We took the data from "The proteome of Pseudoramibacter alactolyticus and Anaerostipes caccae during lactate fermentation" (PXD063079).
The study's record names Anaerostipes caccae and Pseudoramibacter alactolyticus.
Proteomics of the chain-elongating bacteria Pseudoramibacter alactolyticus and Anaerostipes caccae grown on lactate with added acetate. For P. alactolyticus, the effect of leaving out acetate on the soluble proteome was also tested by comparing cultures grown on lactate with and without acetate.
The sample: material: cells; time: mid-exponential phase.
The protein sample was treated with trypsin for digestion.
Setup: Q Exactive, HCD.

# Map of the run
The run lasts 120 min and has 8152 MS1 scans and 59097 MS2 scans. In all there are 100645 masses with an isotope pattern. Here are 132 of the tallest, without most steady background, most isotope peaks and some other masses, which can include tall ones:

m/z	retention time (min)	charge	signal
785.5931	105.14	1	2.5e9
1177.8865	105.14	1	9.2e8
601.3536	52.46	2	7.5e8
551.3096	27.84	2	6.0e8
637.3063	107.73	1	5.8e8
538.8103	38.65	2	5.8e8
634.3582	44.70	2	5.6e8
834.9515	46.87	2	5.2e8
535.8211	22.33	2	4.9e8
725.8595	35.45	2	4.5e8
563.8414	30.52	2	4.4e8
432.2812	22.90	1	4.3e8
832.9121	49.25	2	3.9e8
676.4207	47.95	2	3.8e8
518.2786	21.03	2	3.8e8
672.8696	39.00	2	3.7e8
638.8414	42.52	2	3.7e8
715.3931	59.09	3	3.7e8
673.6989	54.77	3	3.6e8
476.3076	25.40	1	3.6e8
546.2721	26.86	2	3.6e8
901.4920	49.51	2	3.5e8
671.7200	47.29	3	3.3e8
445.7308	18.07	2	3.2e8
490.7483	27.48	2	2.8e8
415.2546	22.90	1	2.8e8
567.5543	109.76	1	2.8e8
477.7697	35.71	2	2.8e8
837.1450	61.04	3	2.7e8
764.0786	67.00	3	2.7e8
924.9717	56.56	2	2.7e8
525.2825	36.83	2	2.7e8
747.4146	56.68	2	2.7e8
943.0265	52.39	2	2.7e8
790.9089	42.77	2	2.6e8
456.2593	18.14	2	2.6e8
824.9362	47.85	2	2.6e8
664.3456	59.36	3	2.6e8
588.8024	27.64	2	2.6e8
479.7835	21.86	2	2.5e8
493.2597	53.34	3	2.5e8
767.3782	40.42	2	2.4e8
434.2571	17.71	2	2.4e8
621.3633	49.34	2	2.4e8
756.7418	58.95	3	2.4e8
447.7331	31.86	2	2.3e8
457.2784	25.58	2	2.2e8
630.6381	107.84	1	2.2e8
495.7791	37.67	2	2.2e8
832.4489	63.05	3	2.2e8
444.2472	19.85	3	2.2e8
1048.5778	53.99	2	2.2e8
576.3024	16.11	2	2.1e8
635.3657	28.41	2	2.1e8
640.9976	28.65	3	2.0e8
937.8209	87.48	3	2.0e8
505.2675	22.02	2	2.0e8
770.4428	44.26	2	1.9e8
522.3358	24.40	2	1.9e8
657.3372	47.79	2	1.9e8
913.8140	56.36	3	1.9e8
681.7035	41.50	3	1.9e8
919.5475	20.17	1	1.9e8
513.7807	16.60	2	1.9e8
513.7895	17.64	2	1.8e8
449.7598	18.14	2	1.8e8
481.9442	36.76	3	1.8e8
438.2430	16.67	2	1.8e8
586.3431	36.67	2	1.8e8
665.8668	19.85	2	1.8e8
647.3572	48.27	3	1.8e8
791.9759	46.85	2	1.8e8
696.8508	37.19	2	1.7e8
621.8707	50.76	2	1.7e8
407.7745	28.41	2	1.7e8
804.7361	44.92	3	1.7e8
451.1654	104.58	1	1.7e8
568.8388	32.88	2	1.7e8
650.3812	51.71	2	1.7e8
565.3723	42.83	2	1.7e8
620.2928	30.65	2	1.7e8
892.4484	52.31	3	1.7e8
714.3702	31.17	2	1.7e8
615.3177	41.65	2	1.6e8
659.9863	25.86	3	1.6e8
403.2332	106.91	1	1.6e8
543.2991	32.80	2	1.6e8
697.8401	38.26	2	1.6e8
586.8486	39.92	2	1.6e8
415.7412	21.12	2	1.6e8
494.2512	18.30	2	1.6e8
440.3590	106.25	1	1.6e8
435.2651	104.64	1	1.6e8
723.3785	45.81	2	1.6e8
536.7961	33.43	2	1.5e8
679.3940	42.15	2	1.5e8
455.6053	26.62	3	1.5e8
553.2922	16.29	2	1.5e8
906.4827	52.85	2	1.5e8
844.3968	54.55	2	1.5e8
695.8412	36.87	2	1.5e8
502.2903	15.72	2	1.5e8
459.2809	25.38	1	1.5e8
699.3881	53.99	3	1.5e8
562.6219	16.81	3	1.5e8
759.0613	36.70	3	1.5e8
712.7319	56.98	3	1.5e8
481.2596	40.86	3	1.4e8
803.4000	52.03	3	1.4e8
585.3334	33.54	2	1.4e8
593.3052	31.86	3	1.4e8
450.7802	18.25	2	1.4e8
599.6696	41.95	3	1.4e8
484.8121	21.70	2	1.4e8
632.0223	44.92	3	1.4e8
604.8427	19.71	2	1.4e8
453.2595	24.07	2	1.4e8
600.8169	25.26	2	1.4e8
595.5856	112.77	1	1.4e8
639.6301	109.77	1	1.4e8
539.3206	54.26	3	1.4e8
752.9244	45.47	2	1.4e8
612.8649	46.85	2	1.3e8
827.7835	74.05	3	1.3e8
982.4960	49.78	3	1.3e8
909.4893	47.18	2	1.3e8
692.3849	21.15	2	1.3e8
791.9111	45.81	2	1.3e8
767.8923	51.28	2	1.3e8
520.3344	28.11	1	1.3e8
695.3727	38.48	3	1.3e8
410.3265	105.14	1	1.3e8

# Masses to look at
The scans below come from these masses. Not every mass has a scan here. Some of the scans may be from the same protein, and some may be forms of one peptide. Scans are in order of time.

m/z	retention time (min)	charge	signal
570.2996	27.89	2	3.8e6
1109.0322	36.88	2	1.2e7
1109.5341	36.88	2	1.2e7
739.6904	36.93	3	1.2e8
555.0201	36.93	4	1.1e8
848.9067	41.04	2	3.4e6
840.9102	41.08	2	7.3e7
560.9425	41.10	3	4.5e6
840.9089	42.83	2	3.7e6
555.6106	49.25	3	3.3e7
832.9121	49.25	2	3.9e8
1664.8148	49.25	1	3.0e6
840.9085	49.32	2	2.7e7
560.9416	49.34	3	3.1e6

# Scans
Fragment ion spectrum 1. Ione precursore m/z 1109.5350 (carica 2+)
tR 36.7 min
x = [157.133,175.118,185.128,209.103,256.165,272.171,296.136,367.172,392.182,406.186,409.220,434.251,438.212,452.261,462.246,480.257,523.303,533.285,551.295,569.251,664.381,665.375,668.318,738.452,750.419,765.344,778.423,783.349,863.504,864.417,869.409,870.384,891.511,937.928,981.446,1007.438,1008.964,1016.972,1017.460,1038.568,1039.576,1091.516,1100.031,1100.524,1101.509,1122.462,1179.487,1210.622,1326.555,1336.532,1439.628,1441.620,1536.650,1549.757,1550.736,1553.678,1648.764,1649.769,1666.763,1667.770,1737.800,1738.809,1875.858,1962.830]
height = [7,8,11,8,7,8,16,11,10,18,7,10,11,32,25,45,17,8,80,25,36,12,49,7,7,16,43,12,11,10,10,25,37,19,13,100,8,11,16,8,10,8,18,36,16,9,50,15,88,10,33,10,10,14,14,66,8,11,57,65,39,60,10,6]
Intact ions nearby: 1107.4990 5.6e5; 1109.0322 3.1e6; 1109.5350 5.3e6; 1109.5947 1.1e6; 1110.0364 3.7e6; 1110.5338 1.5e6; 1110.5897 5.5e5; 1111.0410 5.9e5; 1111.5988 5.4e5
Top candidate: AIASHALNIFGDHSDVYAC(cam)R at M+1
Match probability: 0.99
What each peak is: 157.13 a2 | 175.12 y1 | 185.13 b2 | 209.10 int(HA) | 256.17 b3 | 296.14 int(ASH) | 367.17 int(ASHA) | 406.19 y3 | 409.22 int(IASH) | 452.26 a5 | 462.25 b5-H2O | 480.26 b5 | 523.30 a6 | 533.29 b6-H2O | 551.30 b6 | 569.25 y4 | 664.38 b7 | 668.32 y5 | 765.34 y6-H2O | 778.42 b8 | 783.35 y6 | 863.50 a9 | 869.41 y15++ | 870.38 y7 | 891.51 b9 | 937.93 y16++ | 981.45 y17++ | 1007.44 y8 | 1016.97 y18++ | 1038.57 b10 | 1039.58 b10 isotope | 1100.03 precursor-H2O++ | 1100.52 precursor-NH3++ | 1122.46 y9 | 1179.49 y10 | 1210.62 b12 | 1326.56 y11 | 1439.63 y12 | 1536.65 y13-NH3 | 1549.76 b15 | 1553.68 y13 | 1648.76 y14-H2O | 1649.77 y14-H2O isotope | 1666.76 y14 | 1667.77 y14 isotope | 1737.80 y15 | 1738.81 y15 isotope

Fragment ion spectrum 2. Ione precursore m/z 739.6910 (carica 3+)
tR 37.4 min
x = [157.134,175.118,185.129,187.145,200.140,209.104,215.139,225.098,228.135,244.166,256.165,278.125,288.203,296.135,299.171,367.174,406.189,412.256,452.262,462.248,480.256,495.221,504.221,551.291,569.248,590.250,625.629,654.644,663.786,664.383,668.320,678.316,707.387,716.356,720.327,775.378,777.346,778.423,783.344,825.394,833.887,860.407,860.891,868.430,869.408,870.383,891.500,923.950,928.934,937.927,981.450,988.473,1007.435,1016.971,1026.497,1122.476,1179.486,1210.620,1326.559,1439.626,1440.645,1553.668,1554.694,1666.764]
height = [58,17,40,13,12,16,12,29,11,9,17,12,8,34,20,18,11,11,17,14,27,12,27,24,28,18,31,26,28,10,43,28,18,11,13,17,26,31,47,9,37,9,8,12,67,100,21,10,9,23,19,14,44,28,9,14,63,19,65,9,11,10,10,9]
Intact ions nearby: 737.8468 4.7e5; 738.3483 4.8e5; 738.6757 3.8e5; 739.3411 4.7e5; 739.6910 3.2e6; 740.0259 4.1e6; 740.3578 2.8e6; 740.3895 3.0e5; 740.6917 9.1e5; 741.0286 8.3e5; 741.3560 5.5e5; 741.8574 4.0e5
Top candidate: AIASHALNIFGDHSDVYAC(cam)R
Match probability: 0.99
What each peak is: 157.13 a2 | 175.12 y1 | 185.13 b2 | 200.14 int(LN-CO) | 209.10 int(HA) | 225.10 int(SH) | 228.14 int(LN) | 256.17 b3 | 278.13 int(ASH-H2O) | 296.14 int(ASH) | 299.17 int(ALN) | 367.17 int(ASHA) | 406.19 y3 | 412.26 int(ALNI) | 452.26 a5 | 462.25 b5-H2O | 480.26 b5 | 495.22 y8-H2O++ | 504.22 y8++ | 551.29 b6 | 569.25 y4 | 590.25 y10++ | 663.79 y11++ | 664.38 b7 | 668.32 y5 | 678.32 y18+++ | 720.33 y12++ | 775.38 b15++ | 777.35 y13++ | 778.42 b8 | 783.34 y6 | 833.89 y14++ | 860.41 y15-H2O++ | 860.89 y15-NH3++ | 869.41 y15++ | 870.38 y7 | 891.50 b9 | 928.93 y16-H2O++ | 937.93 y16++ | 981.45 y17++ | 1007.44 y8 | 1016.97 y18++ | 1122.48 y9 | 1179.49 y10 | 1210.62 b12 | 1326.56 y11 | 1439.63 y12 | 1553.67 y13 | 1666.76 y14

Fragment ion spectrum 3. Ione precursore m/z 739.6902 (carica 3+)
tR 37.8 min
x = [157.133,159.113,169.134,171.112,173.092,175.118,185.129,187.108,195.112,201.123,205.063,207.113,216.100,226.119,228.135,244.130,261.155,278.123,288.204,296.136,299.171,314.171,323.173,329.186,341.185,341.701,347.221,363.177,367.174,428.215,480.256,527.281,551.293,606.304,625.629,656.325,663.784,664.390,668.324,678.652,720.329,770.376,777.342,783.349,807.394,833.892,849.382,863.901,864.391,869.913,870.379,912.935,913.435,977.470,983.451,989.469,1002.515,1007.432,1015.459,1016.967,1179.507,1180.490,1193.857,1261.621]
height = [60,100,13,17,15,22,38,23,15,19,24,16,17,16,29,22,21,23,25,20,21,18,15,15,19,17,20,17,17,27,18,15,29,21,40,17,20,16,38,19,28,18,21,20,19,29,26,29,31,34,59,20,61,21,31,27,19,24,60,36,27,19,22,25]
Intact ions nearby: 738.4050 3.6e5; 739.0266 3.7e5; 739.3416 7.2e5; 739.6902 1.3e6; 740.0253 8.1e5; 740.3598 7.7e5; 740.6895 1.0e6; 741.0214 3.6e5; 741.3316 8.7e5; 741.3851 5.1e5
The same precursor as scan 2 and at about the same time. The peaks in common include that scan's y7, y8, y10, y11++, y12++, y13++, y14++ and y18++.
Top candidate: AIASHALNIFGDHSDVYAC(cam)R
Match probability: 0.99
What each peak is: 157.13 a2 | 175.12 y1 | 185.13 b2 | 278.12 int(ASH-H2O) | 296.14 int(ASH) | 299.17 int(ALN) | 367.17 int(ASHA) | 480.26 b5 | 551.29 b6 | 663.78 y11++ | 664.39 b7 | 668.32 y5 | 720.33 y12++ | 777.34 y13++ | 783.35 y6 | 833.89 y14++ | 870.38 y7 | 1007.43 y8 | 1016.97 y18++ | 1179.51 y10

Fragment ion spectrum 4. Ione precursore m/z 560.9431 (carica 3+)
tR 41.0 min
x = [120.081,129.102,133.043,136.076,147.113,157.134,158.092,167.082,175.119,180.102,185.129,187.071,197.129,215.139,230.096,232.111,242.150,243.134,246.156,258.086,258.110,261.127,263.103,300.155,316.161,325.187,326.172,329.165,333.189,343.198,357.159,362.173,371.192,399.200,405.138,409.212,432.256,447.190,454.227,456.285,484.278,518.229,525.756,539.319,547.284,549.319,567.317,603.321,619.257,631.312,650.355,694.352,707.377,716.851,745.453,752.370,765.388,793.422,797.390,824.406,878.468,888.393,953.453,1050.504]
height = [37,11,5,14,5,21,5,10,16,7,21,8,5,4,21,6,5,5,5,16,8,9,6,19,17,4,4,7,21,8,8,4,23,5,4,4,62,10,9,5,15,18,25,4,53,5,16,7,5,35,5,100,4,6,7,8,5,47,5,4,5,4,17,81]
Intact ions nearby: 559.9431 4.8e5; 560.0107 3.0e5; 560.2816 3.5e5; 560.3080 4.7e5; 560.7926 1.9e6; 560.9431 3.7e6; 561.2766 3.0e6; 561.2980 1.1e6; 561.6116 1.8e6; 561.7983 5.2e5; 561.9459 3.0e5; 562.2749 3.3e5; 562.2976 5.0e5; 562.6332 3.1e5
Top candidate: IAGELM(ox)PC(cam)VFDVSAR
Match probability: 0.99
What each peak is: 120.08 F immonium | 133.04 C(cam) immonium | 157.13 a2 | 158.09 y1-NH3 | 175.12 y1 | 185.13 b2 | 187.07 int(GE) | 215.14 int(EL-CO) | 242.15 b3 | 243.13 int(EL) | 246.16 y2 | 258.11 int(AGE) | 261.13 int(LM(ox)) | 263.10 int(FD) | 300.16 int(GEL) | 316.16 y3-NH3 | 333.19 y3 | 343.20 a4 | 357.16 int(PC(cam)V) | 362.17 int(VFD) | 371.19 b4 | 432.26 y4 | 447.19 int(GELM(ox)) | 456.29 a5 | 484.28 b5 | 525.76 y9++ | 547.28 y5 | 567.32 b6-CH4SO | 603.32 a6 | 619.26 int(PC(cam)VFD) | 631.31 b6 | 694.35 y6 | 793.42 y7 | 888.39 b8 | 953.45 y8 | 1050.50 y9

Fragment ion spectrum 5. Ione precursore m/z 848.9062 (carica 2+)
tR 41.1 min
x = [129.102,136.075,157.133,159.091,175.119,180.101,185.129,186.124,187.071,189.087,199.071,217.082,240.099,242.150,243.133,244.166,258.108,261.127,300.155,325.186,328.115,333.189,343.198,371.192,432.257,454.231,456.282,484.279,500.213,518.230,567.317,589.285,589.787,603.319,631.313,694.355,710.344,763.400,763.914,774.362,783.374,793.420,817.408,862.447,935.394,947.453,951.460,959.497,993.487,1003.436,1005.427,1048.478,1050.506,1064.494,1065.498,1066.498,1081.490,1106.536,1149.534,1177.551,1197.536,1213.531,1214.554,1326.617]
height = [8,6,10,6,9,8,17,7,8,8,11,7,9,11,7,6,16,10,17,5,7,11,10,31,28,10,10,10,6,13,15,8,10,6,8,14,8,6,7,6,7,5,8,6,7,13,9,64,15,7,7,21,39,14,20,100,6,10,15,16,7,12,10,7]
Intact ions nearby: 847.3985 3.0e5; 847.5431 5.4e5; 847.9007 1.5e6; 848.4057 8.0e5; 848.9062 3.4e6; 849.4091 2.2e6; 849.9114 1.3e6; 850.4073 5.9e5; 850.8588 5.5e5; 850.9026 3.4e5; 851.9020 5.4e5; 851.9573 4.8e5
Against scan 4, this peptide measures about 15.99 Da heavier. The peaks in common include scan 4's b4, b5, b6, y1, y3, y4, y6 and y7. Moved by the same mass: scan 4's y9 to 1066.50.
Top candidate: IAGELM(ox)P(ox)C(cam)VFDVSAR
Match probability: 0.90
What each peak is: 157.13 a2 | 175.12 y1 | 185.13 b2 | 240.10 int(AGE-H2O) | 242.15 b3 | 258.11 int(AGE) | 300.16 int(GEL) | 333.19 y3 | 343.20 a4 | 371.19 b4 | 432.26 y4 | 456.28 a5 | 484.28 b5 | 567.32 b6-CH4SO | 603.32 a6 | 631.31 b6 | 694.36 y6 | 793.42 y7 | 1048.48 y9-H2O | 1066.50 y9 | 1149.53 y10-CH4SO | 1213.53 y10 | 1326.62 y11

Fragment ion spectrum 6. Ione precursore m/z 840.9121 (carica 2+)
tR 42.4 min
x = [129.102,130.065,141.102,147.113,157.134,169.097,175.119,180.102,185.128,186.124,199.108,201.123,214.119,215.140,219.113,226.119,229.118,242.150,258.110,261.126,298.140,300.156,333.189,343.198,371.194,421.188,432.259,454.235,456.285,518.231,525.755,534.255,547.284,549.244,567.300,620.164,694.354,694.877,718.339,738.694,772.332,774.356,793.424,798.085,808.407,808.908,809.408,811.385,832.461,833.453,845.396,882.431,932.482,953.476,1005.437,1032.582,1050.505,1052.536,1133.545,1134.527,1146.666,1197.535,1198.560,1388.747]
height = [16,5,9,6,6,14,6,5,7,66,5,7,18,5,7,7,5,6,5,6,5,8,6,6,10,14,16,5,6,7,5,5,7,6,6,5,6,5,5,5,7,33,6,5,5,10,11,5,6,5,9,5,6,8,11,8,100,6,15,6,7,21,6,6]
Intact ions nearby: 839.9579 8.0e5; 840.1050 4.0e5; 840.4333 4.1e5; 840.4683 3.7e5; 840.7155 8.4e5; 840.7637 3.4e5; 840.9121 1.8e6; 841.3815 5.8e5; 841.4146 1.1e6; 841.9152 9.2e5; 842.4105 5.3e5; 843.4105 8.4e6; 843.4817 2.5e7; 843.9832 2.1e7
Same neutral mass as scan 4, at another charge. Recurring here: that scan's y1, y3, y4, y5, y6, y7, y9 and y9++.
Top candidate: IAGELM(ox)PC(cam)VFDVSAR
Match probability: 0.99
What each peak is: 157.13 a2 | 175.12 y1 | 185.13 b2 | 242.15 b3 | 258.11 int(AGE) | 300.16 int(GEL) | 333.19 y3 | 343.20 a4 | 371.19 b4 | 432.26 y4 | 525.76 y9++ | 547.28 y5 | 694.35 y6 | 793.42 y7 | 808.91 precursor-CH4SO++ | 809.41 precursor-CH4SO++ isotope | 1050.51 y9 | 1133.55 y10-CH4SO | 1134.53 b10 | 1197.54 y10

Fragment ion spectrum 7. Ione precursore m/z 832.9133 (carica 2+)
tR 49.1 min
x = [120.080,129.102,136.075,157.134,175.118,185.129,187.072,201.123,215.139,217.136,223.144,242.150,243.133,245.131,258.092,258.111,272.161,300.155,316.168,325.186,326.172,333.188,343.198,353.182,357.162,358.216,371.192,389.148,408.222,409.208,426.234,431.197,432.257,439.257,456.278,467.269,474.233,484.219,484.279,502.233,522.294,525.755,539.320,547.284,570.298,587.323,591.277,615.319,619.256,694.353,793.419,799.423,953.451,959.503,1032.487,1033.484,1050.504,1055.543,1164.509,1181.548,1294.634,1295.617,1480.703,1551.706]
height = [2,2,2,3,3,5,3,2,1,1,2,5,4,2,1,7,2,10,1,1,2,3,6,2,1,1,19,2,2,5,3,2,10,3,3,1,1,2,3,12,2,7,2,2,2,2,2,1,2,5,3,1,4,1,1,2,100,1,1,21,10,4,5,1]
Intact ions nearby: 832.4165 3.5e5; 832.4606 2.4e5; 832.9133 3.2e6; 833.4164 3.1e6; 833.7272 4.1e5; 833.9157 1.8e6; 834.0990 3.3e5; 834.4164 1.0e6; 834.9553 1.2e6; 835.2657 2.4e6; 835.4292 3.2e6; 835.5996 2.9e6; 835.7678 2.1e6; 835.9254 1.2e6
Relative to scan 4, this peptide measures about 16.00 Da lighter. Shared peaks include that scan's y3, y4, y5, y6, y7, y8, y9 and y9++. Moved by the same mass: that scan's b6 to 615.32.
Top candidate: IAGELMPC(cam)VFDVSAR
Match probability: 0.99
What each peak is: 120.08 F immonium | 157.13 a2 | 175.12 y1 | 185.13 b2 | 187.07 int(GE) | 215.14 int(EL-CO) | 217.14 int(LM-CO) | 242.15 b3 | 243.13 int(EL) | 245.13 int(LM) | 258.09 int(PC(cam)) | 258.11 int(AGE) | 300.16 int(GEL) | 333.19 y3 | 343.20 a4 | 353.18 b4-H2O | 357.16 int(PC(cam)V) | 371.19 b4 | 431.20 int(GELM) | 432.26 y4 | 484.28 b5 | 525.76 y9++ | 547.28 y5 | 587.32 a6 | 591.28 y10++ | 615.32 b6 | 619.26 int(PC(cam)VFD) | 694.35 y6 | 793.42 y7 | 953.45 y8 | 1032.49 y9-H2O | 1033.48 y9-NH3 | 1050.50 y9 | 1164.51 y10-NH3 | 1181.55 y10 | 1294.63 y11 | 1480.70 y13

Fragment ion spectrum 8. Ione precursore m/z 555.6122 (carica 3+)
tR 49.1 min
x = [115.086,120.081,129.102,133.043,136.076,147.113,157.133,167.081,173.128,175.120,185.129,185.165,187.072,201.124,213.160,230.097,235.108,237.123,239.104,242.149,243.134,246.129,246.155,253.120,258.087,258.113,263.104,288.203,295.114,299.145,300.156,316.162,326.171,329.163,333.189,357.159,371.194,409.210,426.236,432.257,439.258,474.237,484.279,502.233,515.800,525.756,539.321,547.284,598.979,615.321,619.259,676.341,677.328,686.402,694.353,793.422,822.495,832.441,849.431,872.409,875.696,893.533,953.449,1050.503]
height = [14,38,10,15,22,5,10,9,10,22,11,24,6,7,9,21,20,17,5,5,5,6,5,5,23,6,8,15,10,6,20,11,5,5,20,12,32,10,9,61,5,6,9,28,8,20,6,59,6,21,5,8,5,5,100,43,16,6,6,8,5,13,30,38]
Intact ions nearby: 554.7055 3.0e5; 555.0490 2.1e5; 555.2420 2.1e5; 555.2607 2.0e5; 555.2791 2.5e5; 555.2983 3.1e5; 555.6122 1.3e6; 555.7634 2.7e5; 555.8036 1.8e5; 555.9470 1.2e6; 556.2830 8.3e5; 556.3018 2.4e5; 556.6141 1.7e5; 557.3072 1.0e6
The same neutral mass as scan 7, at another charge and at about the same time. Recurring here: that scan's y3, y4, y5, y6, y7, y8, y9 and y9++.
Top candidate: IAGELMPC(cam)VFDVSAR
Match probability: 0.99
What each peak is: 120.08 F immonium | 133.04 C(cam) immonium | 157.13 a2 | 175.12 y1 | 185.13 b2 | 187.07 int(GE) | 235.11 int(FD-CO) | 242.15 b3 | 243.13 int(EL) | 246.16 y2 | 263.10 int(FD) | 300.16 int(GEL) | 316.16 y3-NH3 | 333.19 y3 | 357.16 int(PC(cam)V) | 371.19 b4 | 432.26 y4 | 484.28 b5 | 525.76 y9++ | 547.28 y5 | 615.32 b6 | 619.26 int(PC(cam)VFD) | 676.34 y6-H2O | 677.33 y6-NH3 | 694.35 y6 | 793.42 y7 | 872.41 b8 | 953.45 y8 | 1050.50 y9

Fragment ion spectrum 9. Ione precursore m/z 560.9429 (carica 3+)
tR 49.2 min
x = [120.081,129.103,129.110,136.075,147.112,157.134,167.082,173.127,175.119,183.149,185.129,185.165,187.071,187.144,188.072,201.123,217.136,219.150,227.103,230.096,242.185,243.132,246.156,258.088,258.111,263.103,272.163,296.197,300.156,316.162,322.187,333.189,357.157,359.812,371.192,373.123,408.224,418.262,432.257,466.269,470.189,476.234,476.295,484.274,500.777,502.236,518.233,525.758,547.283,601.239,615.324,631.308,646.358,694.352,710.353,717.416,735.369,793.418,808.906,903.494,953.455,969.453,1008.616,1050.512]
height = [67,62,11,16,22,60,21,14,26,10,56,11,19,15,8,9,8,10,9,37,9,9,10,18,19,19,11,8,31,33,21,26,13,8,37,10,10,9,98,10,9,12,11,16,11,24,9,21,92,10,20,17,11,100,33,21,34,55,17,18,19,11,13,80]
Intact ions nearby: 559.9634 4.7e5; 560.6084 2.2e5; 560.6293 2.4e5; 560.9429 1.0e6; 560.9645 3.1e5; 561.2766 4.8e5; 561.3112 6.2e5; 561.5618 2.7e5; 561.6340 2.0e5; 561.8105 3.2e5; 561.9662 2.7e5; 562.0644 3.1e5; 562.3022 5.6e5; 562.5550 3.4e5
Same precursor as scan 4, but 8 min later. The peaks in common include scan 4's y3, y4, y5, y6, y7, y8, y9 and y9++.
Top candidate: IAGELM(ox)PC(cam)VFDVSAR
Match probability: 0.99
What each peak is: 120.08 F immonium | 157.13 a2 | 175.12 y1 | 185.13 b2 | 187.07 int(GE) | 243.13 int(EL) | 246.16 y2 | 263.10 int(FD) | 300.16 int(GEL) | 316.16 y3-NH3 | 333.19 y3 | 357.16 int(PC(cam)V) | 371.19 b4 | 432.26 y4 | 466.27 b5-H2O | 484.27 b5 | 525.76 y9++ | 547.28 y5 | 631.31 b6 | 694.35 y6 | 710.35 b7-H2O | 793.42 y7 | 953.46 y8 | 969.45 b9-H2O | 1050.51 y9

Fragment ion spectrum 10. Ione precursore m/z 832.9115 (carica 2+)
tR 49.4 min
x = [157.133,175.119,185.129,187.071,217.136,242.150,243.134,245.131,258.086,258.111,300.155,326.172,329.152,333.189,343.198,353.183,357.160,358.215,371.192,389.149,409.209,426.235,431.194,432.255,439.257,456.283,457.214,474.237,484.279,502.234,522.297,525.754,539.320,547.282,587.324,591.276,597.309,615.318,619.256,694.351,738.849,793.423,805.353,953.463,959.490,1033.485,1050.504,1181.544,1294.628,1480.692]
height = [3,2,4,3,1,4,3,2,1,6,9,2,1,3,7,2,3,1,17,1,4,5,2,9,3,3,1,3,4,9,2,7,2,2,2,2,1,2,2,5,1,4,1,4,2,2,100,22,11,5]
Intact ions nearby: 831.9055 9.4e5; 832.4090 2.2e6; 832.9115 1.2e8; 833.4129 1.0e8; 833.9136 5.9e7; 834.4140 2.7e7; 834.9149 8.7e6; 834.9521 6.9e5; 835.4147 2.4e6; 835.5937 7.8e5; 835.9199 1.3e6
Same precursor as scan 7 and at about the same time. Recurring here: that scan's y6, y7, y9, y9++, y10, y10++, y11 and y13.
Top candidate: IAGELMPC(cam)VFDVSAR
Match probability: 0.99
What each peak is: 157.13 a2 | 175.12 y1 | 185.13 b2 | 187.07 int(GE) | 217.14 int(LM-CO) | 242.15 b3 | 243.13 int(EL) | 245.13 int(LM) | 258.11 int(AGE) | 300.16 int(GEL) | 333.19 y3 | 343.20 a4 | 353.18 b4-H2O | 357.16 int(PC(cam)V) | 371.19 b4 | 431.19 int(GELM) | 432.26 y4 | 456.28 a5 | 484.28 b5 | 525.75 y9++ | 547.28 y5 | 587.32 a6 | 591.28 y10++ | 597.31 b6-H2O | 615.32 b6 | 619.26 int(PC(cam)VFD) | 694.35 y6 | 793.42 y7 | 1033.49 y9-NH3 | 1050.50 y9 | 1181.54 y10 | 1294.63 y11 | 1480.69 y13

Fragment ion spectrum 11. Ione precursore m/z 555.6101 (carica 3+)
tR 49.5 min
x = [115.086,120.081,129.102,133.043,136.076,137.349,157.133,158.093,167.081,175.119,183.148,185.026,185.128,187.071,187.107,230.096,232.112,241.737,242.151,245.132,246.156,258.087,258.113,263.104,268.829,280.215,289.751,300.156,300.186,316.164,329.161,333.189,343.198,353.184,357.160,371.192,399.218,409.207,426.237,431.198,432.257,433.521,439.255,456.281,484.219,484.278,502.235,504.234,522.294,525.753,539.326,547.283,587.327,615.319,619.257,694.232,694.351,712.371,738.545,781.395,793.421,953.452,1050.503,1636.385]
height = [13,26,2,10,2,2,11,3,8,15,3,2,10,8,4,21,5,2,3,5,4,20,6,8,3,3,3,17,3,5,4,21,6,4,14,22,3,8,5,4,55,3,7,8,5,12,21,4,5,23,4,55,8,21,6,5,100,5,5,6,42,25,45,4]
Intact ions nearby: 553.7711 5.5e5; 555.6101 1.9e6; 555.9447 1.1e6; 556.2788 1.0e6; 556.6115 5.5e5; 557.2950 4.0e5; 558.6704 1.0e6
Same neutral mass as scan 10, in a different charge state and at about the same time. Recurring here: scan 10's y1, y3, y4, y5, y6, y7, y9 and y9++.
Top candidate: IAGELMPC(cam)VFDVSAR
Match probability: 0.99
What each peak is: 120.08 F immonium | 133.04 C(cam) immonium | 157.13 a2 | 158.09 y1-NH3 | 175.12 y1 | 185.13 b2 | 187.07 int(GE) | 187.11 int(VS) | 242.15 b3 | 245.13 int(LM) | 246.16 y2 | 263.10 int(FD) | 300.16 int(GEL) | 316.16 y3-NH3 | 333.19 y3 | 343.20 a4 | 353.18 b4-H2O | 357.16 int(PC(cam)V) | 371.19 b4 | 431.20 int(GELM) | 432.26 y4 | 456.28 a5 | 484.28 b5 | 525.75 y9++ | 547.28 y5 | 615.32 b6 | 619.26 int(PC(cam)VFD) | 694.35 y6 | 712.37 b7 | 793.42 y7 | 953.45 y8 | 1050.50 y9

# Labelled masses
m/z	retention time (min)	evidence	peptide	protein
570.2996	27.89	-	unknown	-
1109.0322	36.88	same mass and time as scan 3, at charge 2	AIASHALNIFGDHSDVYAC(cam)R	nifJ
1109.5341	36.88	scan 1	AIASHALNIFGDHSDVYAC(cam)R at M+1	nifJ
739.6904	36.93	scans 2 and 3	AIASHALNIFGDHSDVYAC(cam)R	nifJ
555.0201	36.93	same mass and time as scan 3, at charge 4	AIASHALNIFGDHSDVYAC(cam)R	nifJ
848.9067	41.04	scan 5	IAGELM(ox)P(ox)C(cam)VFDVSAR	nifJ
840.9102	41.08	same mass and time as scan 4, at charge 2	IAGELM(ox)PC(cam)VFDVSAR	nifJ
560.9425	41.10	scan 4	IAGELM(ox)PC(cam)VFDVSAR	nifJ
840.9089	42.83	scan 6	IAGELM(ox)PC(cam)VFDVSAR	nifJ
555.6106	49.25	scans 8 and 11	IAGELMPC(cam)VFDVSAR	nifJ
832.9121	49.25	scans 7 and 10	IAGELMPC(cam)VFDVSAR	nifJ
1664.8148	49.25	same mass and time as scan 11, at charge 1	IAGELMPC(cam)VFDVSAR	nifJ
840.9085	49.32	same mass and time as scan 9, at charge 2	IAGELM(ox)PC(cam)VFDVSAR	nifJ
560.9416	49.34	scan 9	IAGELM(ox)PC(cam)VFDVSAR	nifJ

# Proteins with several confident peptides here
- Scans 1, 2, 3, 4, 5, 6, 7, 8, 9, 10 and 11: 2 peptides of Pyruvate:ferredoxin oxidoreductase (nifJ, B0MBA7, Anaerostipes caccae). These scans cover residues 100-134 of its 1174 residues.